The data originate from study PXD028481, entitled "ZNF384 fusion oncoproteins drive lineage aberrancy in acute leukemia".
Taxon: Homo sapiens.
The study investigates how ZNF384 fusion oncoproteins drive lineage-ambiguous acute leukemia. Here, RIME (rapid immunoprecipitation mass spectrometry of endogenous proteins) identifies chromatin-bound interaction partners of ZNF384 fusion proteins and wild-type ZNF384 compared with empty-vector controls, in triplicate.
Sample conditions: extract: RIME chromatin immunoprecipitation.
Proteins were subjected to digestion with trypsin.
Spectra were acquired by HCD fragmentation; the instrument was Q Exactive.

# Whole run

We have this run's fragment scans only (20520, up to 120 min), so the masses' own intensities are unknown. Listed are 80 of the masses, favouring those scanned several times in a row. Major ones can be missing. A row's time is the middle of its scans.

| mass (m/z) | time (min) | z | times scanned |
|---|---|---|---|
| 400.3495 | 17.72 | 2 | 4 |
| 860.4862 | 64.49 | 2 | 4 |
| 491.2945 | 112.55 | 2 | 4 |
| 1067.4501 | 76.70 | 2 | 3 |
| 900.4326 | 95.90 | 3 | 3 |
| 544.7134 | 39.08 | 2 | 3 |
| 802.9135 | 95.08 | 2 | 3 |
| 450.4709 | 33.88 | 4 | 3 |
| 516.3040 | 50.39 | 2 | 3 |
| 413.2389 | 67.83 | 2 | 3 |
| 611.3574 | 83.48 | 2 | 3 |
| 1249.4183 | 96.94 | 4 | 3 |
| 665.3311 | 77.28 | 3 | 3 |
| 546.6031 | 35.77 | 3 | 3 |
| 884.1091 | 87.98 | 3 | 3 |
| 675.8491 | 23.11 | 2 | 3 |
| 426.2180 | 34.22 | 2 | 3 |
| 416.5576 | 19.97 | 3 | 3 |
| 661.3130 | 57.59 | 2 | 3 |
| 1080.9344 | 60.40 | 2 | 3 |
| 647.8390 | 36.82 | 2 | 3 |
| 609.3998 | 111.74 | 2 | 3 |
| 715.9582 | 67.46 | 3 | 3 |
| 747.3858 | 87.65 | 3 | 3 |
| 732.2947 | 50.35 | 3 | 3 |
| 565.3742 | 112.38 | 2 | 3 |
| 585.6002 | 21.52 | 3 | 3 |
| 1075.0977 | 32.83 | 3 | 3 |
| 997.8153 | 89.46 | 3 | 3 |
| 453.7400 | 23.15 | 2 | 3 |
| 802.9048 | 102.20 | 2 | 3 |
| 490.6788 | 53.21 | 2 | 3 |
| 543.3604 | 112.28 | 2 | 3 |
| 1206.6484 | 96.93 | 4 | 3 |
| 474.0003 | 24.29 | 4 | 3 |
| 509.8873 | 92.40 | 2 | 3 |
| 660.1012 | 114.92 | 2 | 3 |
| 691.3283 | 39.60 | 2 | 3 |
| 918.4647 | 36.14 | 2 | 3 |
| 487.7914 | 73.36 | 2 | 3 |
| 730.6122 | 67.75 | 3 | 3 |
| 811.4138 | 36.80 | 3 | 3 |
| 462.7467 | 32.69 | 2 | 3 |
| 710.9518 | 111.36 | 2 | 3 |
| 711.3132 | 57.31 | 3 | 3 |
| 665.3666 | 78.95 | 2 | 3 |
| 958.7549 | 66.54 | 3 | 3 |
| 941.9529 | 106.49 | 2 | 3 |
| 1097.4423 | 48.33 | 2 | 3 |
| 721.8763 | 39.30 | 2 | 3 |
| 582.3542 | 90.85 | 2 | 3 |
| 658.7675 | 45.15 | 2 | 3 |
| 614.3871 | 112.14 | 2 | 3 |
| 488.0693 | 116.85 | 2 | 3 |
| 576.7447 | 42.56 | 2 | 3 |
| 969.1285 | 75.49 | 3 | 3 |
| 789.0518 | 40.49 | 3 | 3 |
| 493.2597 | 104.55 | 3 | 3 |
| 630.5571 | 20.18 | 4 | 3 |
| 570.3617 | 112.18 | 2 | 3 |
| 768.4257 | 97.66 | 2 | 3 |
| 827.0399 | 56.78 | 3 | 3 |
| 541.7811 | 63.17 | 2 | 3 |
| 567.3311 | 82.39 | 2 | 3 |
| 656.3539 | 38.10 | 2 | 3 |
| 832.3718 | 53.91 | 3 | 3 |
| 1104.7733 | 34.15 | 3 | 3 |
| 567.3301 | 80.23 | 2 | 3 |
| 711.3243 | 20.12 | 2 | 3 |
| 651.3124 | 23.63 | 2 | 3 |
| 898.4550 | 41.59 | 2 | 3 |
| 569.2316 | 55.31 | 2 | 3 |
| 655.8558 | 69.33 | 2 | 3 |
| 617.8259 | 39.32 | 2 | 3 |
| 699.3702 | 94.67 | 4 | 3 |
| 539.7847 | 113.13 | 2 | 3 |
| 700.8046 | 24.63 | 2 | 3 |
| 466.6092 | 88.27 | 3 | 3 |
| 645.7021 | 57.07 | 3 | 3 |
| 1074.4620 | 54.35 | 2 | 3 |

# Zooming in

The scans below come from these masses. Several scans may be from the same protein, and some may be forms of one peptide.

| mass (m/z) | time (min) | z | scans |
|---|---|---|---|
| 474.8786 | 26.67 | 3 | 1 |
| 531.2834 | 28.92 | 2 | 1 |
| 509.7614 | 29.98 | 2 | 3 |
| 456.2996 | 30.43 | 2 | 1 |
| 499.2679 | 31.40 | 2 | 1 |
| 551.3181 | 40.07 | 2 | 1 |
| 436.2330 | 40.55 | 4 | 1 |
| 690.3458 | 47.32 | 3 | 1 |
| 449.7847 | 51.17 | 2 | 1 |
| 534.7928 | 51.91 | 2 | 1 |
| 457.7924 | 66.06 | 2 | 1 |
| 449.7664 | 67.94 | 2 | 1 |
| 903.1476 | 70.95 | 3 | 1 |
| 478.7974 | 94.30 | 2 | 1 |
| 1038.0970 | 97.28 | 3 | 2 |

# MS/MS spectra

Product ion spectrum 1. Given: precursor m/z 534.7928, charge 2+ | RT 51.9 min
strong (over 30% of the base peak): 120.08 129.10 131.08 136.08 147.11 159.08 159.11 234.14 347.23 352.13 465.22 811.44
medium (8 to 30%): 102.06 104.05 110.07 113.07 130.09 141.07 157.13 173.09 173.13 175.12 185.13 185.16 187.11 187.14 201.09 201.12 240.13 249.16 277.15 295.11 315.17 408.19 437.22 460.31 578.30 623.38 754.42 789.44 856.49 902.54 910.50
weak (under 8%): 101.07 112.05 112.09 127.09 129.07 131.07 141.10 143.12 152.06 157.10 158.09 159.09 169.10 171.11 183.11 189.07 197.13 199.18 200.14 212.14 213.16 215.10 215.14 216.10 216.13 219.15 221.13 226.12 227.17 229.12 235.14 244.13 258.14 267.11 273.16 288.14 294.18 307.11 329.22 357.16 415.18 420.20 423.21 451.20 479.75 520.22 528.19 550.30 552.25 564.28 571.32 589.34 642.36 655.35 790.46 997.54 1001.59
Ion assignments: 147.11 y(1) +K; 234.14 y(2) +S; 347.23 y(3) +I; 460.31 y(4) +L; 623.38 y(5) +Y; 754.42 y(6) +M; 811.44 y(7) +G; 910.50 y(8) +V; 997.54 y(9) +S; 159.08 b(2) +AS; 258.14 b(3) +V; 315.17 b(4) +G; 129.10 y(1)-H2O; 130.09 y(1)-NH3; 216.13 y(2)-H2O; 329.22 y(3)-H2O; 141.07 b(2)-H2O; 240.13 b(3)-H2O; 131.08 a(2); 226.12 internal-SVG-H2O; 244.13 internal-SVG; 288.14 internal-VGM; 352.13 internal-GMY; 408.19 internal-MYL; 451.20 internal-VGMY; 465.22 internal-GMYL; 104.05 imm. M; 136.08 imm. Y
Proposed peptide: ASVGMYLISK
Conf.: 99%
Source protein: Asparagine synthetase [glutamine-hydrolyzing] (ASNS, P08243)

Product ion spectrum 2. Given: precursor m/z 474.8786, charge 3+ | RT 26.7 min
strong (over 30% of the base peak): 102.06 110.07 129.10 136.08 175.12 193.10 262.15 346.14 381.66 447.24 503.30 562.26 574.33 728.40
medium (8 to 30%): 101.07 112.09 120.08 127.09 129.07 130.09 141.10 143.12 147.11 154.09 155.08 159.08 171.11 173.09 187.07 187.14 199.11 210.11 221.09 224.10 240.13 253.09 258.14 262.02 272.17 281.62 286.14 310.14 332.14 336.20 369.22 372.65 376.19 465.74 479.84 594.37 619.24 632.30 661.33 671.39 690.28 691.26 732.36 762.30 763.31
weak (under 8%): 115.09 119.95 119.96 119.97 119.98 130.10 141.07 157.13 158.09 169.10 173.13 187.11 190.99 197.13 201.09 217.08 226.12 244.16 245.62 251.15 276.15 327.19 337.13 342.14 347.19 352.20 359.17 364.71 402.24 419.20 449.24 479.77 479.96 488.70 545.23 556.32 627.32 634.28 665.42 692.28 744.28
Ion assignments: no assignments
Proposed peptide: unknown
Part of the spectrum fits: GYGPATQVR (2+), giving 175.12 y(1); 221.09 b(2); 402.24 y(3); 503.30 y(4); 574.33 y(5); 671.39 y(6); 728.40 y(7)

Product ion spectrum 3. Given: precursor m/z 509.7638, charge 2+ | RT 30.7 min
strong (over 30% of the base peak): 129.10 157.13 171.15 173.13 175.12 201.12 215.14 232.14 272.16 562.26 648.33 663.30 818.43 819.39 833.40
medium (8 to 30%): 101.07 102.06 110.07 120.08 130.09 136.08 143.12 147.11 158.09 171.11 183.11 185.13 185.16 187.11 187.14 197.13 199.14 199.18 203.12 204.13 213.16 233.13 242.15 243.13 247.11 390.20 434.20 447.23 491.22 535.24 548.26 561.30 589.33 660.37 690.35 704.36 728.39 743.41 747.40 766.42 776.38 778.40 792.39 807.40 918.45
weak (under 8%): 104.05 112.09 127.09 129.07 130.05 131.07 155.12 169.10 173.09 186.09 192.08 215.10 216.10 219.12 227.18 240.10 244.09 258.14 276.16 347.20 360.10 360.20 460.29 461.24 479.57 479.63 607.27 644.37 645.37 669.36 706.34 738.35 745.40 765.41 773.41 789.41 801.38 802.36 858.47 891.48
Ion assignments: 175.12 y(1) +R; 232.14 y(2) +G; 434.20 y(4) +SD; 491.22 y(5) +G; 562.26 y(6) +A; 663.30 y(7) +T; 776.38 y(8) +L; 243.13 b(2) +EL; 158.09 y(1)-NH3; 102.06 a(1); 215.14 a(2); 112.09 imm. R-NH3
Proposed peptide: ELLTAGSDGR
Conf.: 99%
Source protein: NOP protein chaperone 1 (NOPCHAP1, Q8N5I9)

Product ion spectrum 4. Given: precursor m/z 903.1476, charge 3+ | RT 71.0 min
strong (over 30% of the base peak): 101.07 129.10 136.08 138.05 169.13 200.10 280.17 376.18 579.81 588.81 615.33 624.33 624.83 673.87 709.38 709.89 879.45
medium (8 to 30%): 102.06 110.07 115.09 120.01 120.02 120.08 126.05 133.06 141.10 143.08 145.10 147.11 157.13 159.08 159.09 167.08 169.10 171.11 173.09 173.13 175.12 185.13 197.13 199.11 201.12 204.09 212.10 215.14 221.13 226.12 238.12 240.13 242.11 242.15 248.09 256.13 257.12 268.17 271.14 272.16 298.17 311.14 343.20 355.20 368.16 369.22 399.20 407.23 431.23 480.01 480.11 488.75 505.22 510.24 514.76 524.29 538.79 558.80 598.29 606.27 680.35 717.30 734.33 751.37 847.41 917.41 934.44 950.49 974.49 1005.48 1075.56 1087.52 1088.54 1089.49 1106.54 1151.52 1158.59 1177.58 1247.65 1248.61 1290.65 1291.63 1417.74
Ion assignments: 133.06 y(1) +N; 248.09 y(2) +D; 376.18 y(3) +K; 505.22 y(4) +E; 606.27 y(5) +T; 734.33 y(6) +Q; 847.41 y(7) +L; 934.44 y(8) +S; 1005.48 y(9) +A; 1106.54 y(10) +T; 1177.58 y(11) +A; 1290.65 y(12) +L; 510.24 b(4); 680.35 b(6) +GI; 879.45 b(8) +AQ; 488.75 b(9)(2+) +P; 1075.56 b(10) +V; 588.81 b(11)(2+) +T; 1247.65 b(12) +A; 624.33 b(12)(2+); 673.87 b(13)(2+) +V; 1417.74 b(14) +A; 709.38 b(14)(2+); 717.30 y(6)-NH3; 917.41 y(8)-NH3; 1088.54 y(10)-H2O; 1089.49 y(10)-NH3; 431.23 b(8)-H2O(2+); 1158.59 b(11)-H2O; 579.81 b(11)-H2O(2+); 615.33 b(12)-H2O(2+); 242.15 internal-GIA; 272.16 internal-VTA; 280.17 internal-PVT-H2O; 298.17 internal-PVT; 343.20 internal-LQT; 369.22 internal-PVTA; 101.07 imm. Q; 102.06 imm. E; 110.07 imm. H; 624.83 b(12)(2+) M+1; 709.89 b(14)(2+) M+1
Proposed peptide: MQLHGIAQPVTAVALATASLQTEKDN
Conf.: 90%
Source protein: GA-binding protein alpha chain (GABPA, Q06546)

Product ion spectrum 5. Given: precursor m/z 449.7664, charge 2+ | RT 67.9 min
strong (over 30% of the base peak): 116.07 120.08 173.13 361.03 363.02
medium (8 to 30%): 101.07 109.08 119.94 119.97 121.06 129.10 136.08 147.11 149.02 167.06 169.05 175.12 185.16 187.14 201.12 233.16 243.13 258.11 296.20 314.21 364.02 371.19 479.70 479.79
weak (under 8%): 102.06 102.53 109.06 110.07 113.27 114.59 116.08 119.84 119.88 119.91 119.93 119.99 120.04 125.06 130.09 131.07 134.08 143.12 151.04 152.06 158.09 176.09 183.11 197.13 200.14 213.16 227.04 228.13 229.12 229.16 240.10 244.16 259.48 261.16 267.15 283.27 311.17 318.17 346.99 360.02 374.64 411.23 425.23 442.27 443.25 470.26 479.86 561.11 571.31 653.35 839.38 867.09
Ion assignments: 116.07 y(1) +P; 229.16 y(2) +L; 201.12 b(2) +TV; 314.21 b(3) +L; 443.25 b(4) +E; 571.31 b(5) +Q; 183.11 b(2)-H2O; 296.20 b(3)-H2O; 653.35 b(6)-NH3; 173.13 a(2); 371.19 internal-LEQ; 470.26 internal-VLEQ; 101.07 imm. Q; 102.06 imm. E
Proposed peptide: TVLEQVLP
Conf.: 99%
Source protein: DnaJ homolog subfamily B member 1 (DNAJB1, P25685)

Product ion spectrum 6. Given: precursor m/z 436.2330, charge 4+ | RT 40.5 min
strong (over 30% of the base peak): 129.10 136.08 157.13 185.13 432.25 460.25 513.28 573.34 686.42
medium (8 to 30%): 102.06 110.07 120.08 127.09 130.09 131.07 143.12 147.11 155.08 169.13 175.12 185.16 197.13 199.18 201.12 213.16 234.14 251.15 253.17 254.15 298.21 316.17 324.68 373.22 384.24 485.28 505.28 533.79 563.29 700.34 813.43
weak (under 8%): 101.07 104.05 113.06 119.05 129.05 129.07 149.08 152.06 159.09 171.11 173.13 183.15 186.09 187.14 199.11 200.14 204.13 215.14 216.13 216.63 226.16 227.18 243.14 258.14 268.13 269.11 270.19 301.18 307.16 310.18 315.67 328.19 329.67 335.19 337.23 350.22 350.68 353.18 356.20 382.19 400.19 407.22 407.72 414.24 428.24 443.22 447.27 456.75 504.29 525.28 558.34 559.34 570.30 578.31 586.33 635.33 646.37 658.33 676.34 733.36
Ion assignments: 147.11 y(1) +K; 234.14 y(2) +S; 335.19 y(3) +T; 432.25 y(4) +P; 216.63 y(4)(2+); 563.29 y(5) +M; 700.34 y(6) +H; 350.68 y(6)(2+); 813.43 y(7) +L; 407.22 y(7)(2+); 456.75 y(8)(2+) +V; 505.28 y(9)(2+) +P; 533.79 y(10)(2+) +G; 356.20 y(10)(3+); 270.19 b(2) +LR; 384.24 b(3) +N; 513.28 b(4) +E; 676.34 b(5) +Y; 733.36 b(6) +G; 129.10 y(1)-H2O; 130.09 y(1)-NH3; 216.13 y(2)-H2O; 159.09 y(3)-H2O(2+); 414.24 y(4)-H2O; 525.28 y(10)-NH3(2+); 253.17 b(2)-NH3; 127.09 b(2)-NH3(2+); 658.33 b(5)-H2O; 485.28 a(4); 254.15 internal-GPV; 350.22 internal-VLH; 382.19 internal-LHM; 447.27 internal-PVLH; 578.31 internal-PVLHM; 102.06 imm. E; 104.05 imm. M; 110.07 imm. H; 136.08 imm. Y
Proposed peptide: LRNEYGPVLHMPTSK
Conf.: 99%
Source protein: Pleiotropic regulator 1 (PLRG1, O43660)

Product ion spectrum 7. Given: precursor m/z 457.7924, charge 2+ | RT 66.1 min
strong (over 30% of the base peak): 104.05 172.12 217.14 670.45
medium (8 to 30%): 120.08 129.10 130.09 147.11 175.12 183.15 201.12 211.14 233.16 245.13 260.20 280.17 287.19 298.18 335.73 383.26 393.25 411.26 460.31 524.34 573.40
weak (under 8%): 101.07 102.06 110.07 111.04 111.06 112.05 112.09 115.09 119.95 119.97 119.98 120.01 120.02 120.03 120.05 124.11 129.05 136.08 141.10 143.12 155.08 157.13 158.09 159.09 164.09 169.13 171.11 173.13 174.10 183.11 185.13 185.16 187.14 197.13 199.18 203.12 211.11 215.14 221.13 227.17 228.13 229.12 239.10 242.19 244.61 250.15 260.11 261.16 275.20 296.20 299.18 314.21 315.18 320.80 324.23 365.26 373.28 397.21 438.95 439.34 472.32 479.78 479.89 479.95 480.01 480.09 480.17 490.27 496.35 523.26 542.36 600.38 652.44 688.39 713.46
Ion assignments: 147.11 y(1) +K; 260.20 y(2) +L; 373.28 y(3) +L; 460.31 y(4) +S; 573.40 y(5) +L; 670.45 y(6) +P; 335.73 y(6)(2+); 245.13 b(2) +ML; 129.10 y(1)-H2O; 130.09 y(1)-NH3; 242.19 y(2)-H2O; 652.44 y(6)-H2O; 383.26 y(7)-H2O(2+); 217.14 a(2); 280.17 internal-PLS-H2O; 296.20 internal-LSL-H2O; 298.18 internal-PLS; 314.21 internal-LSL; 324.23 internal-LPL; 411.26 internal-LPLS; 524.34 internal-PLSLL; 104.05 imm. M
Proposed peptide: MLPLSLLK
Conf.: 99%
Source protein: U6 snRNA-associated Sm-like protein LSm4 (LSM4, Q9Y4Z0)

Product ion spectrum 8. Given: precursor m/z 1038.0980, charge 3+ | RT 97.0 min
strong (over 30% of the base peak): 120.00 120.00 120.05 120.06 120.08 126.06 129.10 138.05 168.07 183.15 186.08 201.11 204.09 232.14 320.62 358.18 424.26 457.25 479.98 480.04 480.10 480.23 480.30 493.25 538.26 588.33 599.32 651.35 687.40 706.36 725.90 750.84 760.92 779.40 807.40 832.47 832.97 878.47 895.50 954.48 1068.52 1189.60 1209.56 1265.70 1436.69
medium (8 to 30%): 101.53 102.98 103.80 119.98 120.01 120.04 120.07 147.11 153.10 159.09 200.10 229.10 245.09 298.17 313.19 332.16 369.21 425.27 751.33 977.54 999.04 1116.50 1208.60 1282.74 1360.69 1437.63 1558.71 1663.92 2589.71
Ion assignments: 232.14 y(2) +GR; 493.25 y(4) +NF; 706.36 y(6) +NV; 807.40 y(7) +T; 954.48 y(8) +F; 1068.52 y(10) +GG; 750.84 y(14)(2+); 120.08 imm. F
Proposed peptide: N[Deamidated]GEEGMDIDDPFSGFPM[Oxidation]GMGGFTNVNFGR
Conf.: 80%
Source protein: DnaJ homolog subfamily B member 1 (DNAJB1, P25685), if the peptide is right

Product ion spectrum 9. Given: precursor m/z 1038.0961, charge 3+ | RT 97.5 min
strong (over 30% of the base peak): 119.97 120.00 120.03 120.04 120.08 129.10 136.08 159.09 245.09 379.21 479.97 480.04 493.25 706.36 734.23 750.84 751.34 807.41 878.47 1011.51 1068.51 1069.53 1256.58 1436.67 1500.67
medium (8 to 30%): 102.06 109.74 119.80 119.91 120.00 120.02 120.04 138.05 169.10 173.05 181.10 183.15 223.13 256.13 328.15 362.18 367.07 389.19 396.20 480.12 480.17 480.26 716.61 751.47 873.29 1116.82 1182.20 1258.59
Ion assignments: 379.21 y(3) +FGR; 493.25 y(4) +N; 706.36 y(6) +NV; 807.41 y(7) +T; 1011.51 y(9) +GF; 1068.51 y(10) +G; 1256.58 y(12) +GM; 1500.67 y(14) +PM[Oxidation]; 750.84 y(14)(2+); 173.05 b(2) +N[Deamidated]G; 734.23 b(7); 362.18 y(3)-NH3; 1436.67 y(14)-CH4SO; 102.06 imm. E; 120.08 imm. F
Proposed peptide: N[Deamidated]GEEGMDIDDPFSGFPM[Oxidation]GMGGFTNVNFGR
Conf.: 90%
Source protein: DnaJ homolog subfamily B member 1 (DNAJB1, P25685)

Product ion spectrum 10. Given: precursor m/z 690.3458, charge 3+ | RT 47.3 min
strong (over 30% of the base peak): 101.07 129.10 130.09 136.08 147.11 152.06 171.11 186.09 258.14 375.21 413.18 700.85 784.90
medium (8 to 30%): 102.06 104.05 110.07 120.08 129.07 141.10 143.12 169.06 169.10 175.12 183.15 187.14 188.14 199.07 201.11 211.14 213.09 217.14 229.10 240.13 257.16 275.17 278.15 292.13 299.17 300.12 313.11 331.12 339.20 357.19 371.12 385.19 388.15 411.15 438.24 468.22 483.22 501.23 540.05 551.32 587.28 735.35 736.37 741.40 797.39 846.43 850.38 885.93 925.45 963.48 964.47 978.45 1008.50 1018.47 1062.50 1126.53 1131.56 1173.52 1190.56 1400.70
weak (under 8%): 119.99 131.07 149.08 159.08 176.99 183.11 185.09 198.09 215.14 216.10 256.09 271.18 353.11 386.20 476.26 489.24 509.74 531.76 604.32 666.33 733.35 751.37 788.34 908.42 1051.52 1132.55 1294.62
Ion assignments: 147.11 y(1) +K; 275.17 y(2) +Q; 438.24 y(3) +Y; 551.32 y(4) +I; 797.39 y(6) +MD; 925.45 y(7) +Q; 1062.50 y(8) +H; 531.76 y(8)(2+); 1190.56 y(9) +Q; 1400.70 y(11) +PL; 700.85 y(11)(2+); 736.37 y(12)(2+) +A; 784.90 y(13)(2+) +P; 885.93 y(15)(2+) +SD; 171.11 b(2) +LG; 299.17 b(3) +Q; 501.23 b(5) +SD; 129.10 y(1)-H2O; 130.09 y(1)-NH3; 257.16 y(2)-H2O; 258.14 y(2)-NH3; 908.42 y(7)-NH3; 483.22 b(5)-H2O; 143.12 a(2); 271.18 a(3); 313.11 internal-QSD-H2O; 331.12 internal-QSD; 339.20 internal-PLQ; 388.15 internal-GQSD; 476.26 internal-PLQH; 604.32 internal-PLQHQ; 101.07 imm. Q; 104.05 imm. M; 110.07 imm. H; 136.08 imm. Y
Proposed peptide: LGQSDPAPLQHQMDIYQK
Conf.: 99%
Source protein: Transketolase (TKT, P29401)

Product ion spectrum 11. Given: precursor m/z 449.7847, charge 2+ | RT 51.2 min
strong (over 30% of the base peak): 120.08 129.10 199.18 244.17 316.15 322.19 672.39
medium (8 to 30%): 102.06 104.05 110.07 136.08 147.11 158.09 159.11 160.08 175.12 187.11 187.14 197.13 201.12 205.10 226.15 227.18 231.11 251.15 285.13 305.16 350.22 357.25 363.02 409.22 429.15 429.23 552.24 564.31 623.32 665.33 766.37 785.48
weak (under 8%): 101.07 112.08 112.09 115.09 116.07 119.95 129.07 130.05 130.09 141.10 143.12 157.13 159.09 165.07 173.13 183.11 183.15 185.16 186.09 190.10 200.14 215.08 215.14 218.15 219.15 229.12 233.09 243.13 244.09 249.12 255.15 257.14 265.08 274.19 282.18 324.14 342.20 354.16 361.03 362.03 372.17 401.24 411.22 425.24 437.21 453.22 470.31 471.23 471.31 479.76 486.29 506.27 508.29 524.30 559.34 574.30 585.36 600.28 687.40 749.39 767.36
Ion assignments: 147.11 y(1) +K; 244.17 y(2) +P; 357.25 y(3) +L; 486.29 y(4) +E; 585.36 y(5) +V; 672.39 y(6) +S; 785.48 y(7) +L; 227.18 b(2) +IL; 129.10 y(1)-H2O; 130.09 y(1)-NH3; 226.15 y(2)-H2O; 524.30 b(5)-H2O; 199.18 a(2); 316.15 internal-SVE; 342.20 internal-VEL; 429.23 internal-LSVE; 102.06 imm. E
Proposed peptide: ILSVELPK
Conf.: 99%
Source protein: DNA replication complex GINS protein PSF3 (GINS3, Q9BRX5)

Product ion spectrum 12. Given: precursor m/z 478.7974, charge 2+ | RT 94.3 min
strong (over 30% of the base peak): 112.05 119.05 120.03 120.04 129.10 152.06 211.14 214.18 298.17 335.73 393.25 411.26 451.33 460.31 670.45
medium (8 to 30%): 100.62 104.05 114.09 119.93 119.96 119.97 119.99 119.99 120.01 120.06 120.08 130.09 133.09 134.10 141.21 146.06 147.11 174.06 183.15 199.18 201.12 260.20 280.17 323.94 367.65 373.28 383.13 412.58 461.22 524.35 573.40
Relative to scan 7, this peptide measures about 42.01 Da heavier. Recurring here: that scan's y(1), y(2), y(4), y(5), y(6) and y(6)(2+).
Ion assignments: 147.11 y(1) +K; 260.20 y(2) +L; 460.31 y(4) +SL; 573.40 y(5) +L; 670.45 y(6) +P; 335.73 y(6)(2+); 174.06 b(1) +[Acetyl]-M; 129.10 y(1)-H2O; 130.09 y(1)-NH3; 146.06 a(1); 280.17 internal-PLS-H2O; 298.17 internal-PLS; 411.26 internal-LPLS; 524.35 internal-PLSLL; 104.05 imm. M
Proposed peptide: [Acetyl]-MLPLSLLK
Conf.: 99%
Source protein: U6 snRNA-associated Sm-like protein LSm4 (LSM4, Q9Y4Z0)

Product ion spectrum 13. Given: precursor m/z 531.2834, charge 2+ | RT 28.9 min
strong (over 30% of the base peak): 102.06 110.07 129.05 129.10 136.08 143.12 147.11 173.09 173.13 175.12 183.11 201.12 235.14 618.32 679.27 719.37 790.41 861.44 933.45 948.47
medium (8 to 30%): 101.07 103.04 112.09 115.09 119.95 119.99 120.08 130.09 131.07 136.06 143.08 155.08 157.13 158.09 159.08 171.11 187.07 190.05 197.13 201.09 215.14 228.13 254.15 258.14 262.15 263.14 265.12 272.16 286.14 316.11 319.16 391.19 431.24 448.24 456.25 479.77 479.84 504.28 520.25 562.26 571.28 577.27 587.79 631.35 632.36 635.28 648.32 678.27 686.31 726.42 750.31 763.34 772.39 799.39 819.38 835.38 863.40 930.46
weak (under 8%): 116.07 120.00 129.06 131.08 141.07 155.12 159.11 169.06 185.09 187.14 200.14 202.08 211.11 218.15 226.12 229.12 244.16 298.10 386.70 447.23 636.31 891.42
Ion assignments: 175.12 y(1) +R; 391.19 y(3) +SE; 504.28 y(4) +L; 618.32 y(5) +N; 719.37 y(6) +T; 790.41 y(7) +A; 861.44 y(8) +A; 948.47 y(9) +S; 201.12 b(2) +IS; 272.16 b(3) +A; 158.09 y(1)-NH3; 386.70 y(7)-H2O(2+); 930.46 y(9)-H2O; 183.11 b(2)-H2O; 254.15 b(3)-H2O; 173.13 a(2); 244.16 a(3); 102.06 imm. E; 112.09 imm. R-NH3
Proposed peptide: ISAATNLSER
Conf.: 99%
Source protein: Homeobox protein Hox-D13 (HOXD13, P35453)

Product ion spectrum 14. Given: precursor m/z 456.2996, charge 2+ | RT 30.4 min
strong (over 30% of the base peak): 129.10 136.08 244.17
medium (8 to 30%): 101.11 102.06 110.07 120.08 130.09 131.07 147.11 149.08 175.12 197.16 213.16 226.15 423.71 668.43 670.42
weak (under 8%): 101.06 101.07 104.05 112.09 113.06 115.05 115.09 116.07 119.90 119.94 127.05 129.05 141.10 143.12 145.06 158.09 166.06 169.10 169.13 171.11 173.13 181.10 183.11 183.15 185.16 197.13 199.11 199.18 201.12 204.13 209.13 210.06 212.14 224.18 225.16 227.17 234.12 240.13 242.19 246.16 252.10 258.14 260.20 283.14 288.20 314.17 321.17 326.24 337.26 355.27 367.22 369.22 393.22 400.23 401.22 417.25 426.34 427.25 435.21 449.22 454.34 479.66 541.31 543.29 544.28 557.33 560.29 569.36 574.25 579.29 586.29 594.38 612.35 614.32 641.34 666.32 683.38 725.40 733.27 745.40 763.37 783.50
Ion assignments: 147.11 y(1) +K; 244.17 y(2) +P; 557.33 y(5) +VVD; 670.42 y(6) +L; 783.50 y(7) +L; 242.19 b(2) +KL; 355.27 b(3) +L; 454.34 b(4) +V; 668.43 b(6) +VD; 129.10 y(1)-H2O; 130.09 y(1)-NH3; 226.15 y(2)-H2O; 224.18 b(2)-H2O; 225.16 b(2)-NH3; 337.26 b(3)-H2O; 101.11 a(1); 426.34 a(4); 314.17 internal-VVD; 326.24 internal-LLV; 427.25 internal-LVVD
Proposed peptide: KLLVVDPK
Conf.: 99%
Source protein: Serine/threonine-protein kinase Chk2 (CHEK2, O96017)

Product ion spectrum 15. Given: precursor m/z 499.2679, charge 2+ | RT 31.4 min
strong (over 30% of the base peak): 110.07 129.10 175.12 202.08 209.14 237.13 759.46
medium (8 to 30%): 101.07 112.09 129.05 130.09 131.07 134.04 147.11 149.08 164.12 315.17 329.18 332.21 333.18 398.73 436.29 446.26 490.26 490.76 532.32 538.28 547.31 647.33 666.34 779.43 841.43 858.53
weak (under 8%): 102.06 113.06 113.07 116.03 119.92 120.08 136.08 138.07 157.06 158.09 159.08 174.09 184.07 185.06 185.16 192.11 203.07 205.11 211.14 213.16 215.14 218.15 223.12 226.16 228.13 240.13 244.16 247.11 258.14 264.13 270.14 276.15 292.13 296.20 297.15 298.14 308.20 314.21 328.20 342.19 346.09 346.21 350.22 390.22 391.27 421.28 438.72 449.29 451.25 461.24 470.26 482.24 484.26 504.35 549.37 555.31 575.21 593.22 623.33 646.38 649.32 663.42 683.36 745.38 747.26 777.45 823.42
Ion assignments: no assignments
Proposed peptide: no confident match
Part of the spectrum fits: HVLVTLGEK (2+), giving 147.11 y(1); 237.13 b(2); 276.15 y(2); 333.18 y(3); 350.22 b(3); 446.26 y(4); 449.29 b(4); 547.31 y(5); 663.42 b(6); 759.46 y(7); 858.53 y(8)

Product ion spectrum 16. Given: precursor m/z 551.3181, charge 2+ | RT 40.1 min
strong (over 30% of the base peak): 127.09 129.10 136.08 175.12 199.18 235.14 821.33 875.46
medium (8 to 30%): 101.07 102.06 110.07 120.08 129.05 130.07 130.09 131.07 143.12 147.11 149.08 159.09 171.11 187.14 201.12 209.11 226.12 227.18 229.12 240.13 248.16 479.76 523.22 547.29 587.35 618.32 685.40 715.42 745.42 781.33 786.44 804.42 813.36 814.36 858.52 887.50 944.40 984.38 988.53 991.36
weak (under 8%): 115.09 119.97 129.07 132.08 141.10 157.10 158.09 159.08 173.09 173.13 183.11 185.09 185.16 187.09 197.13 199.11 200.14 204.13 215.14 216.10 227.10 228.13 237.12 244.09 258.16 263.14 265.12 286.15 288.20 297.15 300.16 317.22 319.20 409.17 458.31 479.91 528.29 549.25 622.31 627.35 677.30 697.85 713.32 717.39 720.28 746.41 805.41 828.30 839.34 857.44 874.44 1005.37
Ion assignments: 175.12 y(1) +R; 458.31 y(4) +VLA; 587.35 y(5) +E; 715.42 y(6) +Q; 786.44 y(7) +A; 887.50 y(8) +T; 215.14 b(2) +LT; 158.09 y(1)-NH3; 197.13 b(2)-H2O; 187.14 a(2); 101.07 imm. Q; 102.06 imm. E
Proposed peptide: LTTAQEVLAR
Conf.: 90%
Source protein: DNA replication factor Cdt1 (CDT1, Q9H211)
Probably mixed in: LIASVAGSVER (2+), giving 227.18 b(2); 547.29 y(5); 618.32 y(6); 717.39 y(7); 804.42 y(8); 875.46 y(9)

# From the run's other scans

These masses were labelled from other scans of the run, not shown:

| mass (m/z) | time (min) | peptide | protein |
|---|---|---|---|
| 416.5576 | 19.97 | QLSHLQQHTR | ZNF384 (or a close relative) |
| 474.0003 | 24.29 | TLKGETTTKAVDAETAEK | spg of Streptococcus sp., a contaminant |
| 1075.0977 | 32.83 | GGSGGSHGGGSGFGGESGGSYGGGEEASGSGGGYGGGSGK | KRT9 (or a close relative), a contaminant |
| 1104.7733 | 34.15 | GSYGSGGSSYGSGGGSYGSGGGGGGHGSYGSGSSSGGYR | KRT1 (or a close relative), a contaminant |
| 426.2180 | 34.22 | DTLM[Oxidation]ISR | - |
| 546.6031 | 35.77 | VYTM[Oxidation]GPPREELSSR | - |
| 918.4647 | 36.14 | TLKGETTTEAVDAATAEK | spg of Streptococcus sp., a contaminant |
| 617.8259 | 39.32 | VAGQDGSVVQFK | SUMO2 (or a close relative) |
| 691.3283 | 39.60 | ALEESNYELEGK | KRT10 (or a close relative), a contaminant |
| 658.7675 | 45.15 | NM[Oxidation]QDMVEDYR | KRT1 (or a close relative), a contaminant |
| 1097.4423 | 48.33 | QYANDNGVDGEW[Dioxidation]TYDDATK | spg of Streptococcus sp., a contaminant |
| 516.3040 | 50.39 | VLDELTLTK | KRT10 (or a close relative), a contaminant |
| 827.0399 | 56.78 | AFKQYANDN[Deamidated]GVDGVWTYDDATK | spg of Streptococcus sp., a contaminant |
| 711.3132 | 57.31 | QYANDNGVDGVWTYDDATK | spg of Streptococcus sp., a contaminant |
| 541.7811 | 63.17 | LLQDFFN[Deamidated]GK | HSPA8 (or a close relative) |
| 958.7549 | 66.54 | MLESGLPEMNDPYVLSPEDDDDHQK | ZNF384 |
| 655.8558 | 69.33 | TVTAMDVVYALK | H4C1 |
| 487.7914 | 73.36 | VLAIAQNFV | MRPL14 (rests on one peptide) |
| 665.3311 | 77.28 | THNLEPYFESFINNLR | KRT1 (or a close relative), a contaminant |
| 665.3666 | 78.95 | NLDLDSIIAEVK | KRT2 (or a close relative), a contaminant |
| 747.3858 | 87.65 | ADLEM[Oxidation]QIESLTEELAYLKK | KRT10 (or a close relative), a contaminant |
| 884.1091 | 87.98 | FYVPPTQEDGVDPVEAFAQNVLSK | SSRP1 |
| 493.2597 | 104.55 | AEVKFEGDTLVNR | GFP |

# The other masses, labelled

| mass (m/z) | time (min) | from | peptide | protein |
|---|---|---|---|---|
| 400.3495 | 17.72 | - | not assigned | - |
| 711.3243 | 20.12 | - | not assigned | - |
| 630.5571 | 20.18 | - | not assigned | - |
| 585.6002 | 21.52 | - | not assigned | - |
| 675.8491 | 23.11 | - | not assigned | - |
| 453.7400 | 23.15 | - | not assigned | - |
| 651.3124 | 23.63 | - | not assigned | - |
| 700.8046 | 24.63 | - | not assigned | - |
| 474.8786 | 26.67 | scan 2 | not assigned | - |
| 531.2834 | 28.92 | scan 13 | ISAATNLSER | HOXD13 |
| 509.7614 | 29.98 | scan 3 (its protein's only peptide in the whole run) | ELLTAGSDGR | NOPCHAP1 (rests on one peptide) |
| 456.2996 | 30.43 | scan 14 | KLLVVDPK | CHEK2 |
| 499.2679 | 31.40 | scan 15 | not assigned | - |
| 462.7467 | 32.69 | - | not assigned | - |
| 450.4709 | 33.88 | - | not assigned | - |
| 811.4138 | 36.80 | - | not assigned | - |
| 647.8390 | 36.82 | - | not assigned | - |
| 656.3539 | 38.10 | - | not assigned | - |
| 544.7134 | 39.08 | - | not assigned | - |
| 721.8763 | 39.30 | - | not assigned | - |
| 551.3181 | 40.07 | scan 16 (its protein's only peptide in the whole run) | LTTAQEVLAR | CDT1 (rests on one peptide) |
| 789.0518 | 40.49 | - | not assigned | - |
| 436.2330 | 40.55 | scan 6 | LRNEYGPVLHMPTSK | PLRG1 |
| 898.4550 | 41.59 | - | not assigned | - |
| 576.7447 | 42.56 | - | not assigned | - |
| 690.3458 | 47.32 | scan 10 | LGQSDPAPLQHQMDIYQK | TKT |
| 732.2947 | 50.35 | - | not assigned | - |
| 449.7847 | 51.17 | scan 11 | ILSVELPK | GINS3 |
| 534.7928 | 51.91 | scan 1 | ASVGMYLISK | ASNS |
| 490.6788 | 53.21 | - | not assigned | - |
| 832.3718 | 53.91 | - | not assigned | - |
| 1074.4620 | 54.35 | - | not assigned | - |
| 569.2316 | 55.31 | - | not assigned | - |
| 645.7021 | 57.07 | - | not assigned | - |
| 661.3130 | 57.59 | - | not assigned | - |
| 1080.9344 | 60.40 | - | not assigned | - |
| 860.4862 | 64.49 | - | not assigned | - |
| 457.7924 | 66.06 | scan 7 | MLPLSLLK | LSM4 |
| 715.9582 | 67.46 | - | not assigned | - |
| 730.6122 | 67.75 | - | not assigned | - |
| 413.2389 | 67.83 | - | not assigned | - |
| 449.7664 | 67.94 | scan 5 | TVLEQVLP | DNAJB1 |
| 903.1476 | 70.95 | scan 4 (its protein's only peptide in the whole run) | MQLHGIAQPVTAVALATASLQTEKDN | GABPA (rests on one peptide) |
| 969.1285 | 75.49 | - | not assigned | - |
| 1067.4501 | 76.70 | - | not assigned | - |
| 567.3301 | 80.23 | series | likely a PEG-type polymer or detergent, one of a series 44.026 Da apart in neutral mass | - |
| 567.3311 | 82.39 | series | likely a PEG-type polymer or detergent, one of a series 44.026 Da apart in neutral mass | - |
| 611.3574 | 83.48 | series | likely a PEG-type polymer or detergent, one of a series 44.026 Da apart in neutral mass | - |
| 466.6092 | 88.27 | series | likely a PEG-type polymer or detergent, one of a series 44.026 Da apart in neutral mass | - |
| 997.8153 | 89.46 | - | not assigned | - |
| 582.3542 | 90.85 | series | likely a PEG-type polymer or detergent, one of a series 44.026 Da apart in neutral mass | - |
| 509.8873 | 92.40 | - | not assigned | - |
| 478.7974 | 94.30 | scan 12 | [Acetyl]-MLPLSLLK | LSM4 |
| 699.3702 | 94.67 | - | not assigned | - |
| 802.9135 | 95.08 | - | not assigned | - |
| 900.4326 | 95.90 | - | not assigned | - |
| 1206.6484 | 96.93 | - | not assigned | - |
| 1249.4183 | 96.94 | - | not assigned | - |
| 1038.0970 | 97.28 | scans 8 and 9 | N[Deamidated]GEEGMDIDDPFSGFPM[Oxidation]GMGGFTNVNFGR | DNAJB1 |
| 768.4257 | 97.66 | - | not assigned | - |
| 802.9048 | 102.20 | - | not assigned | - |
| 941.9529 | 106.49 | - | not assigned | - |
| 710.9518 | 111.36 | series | likely a PEG-type polymer or detergent, one of a series 44.026 Da apart in neutral mass | - |
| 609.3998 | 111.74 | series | likely a PEG-type polymer or detergent, one of a series 44.026 Da apart in neutral mass | - |
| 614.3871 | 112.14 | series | likely a PEG-type polymer or detergent, one of a series 44.026 Da apart in neutral mass | - |
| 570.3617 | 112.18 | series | likely a PEG-type polymer or detergent, one of a series 44.026 Da apart in neutral mass | - |
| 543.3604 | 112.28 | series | likely a PEG-type polymer or detergent, one of a series 44.026 Da apart in neutral mass | - |
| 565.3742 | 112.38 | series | likely a PEG-type polymer or detergent, one of a series 44.026 Da apart in neutral mass | - |
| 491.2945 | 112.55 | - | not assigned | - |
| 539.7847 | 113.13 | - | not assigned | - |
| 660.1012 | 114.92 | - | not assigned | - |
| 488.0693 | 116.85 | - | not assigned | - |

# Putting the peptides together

- Scans 5 and 9: 2 peptides of DnaJ homolog subfamily B member 1 (DNAJB1, P25685). These scans cover residues 120-148 and 332-339 of its 340 residues. Scan 8 may belong here too.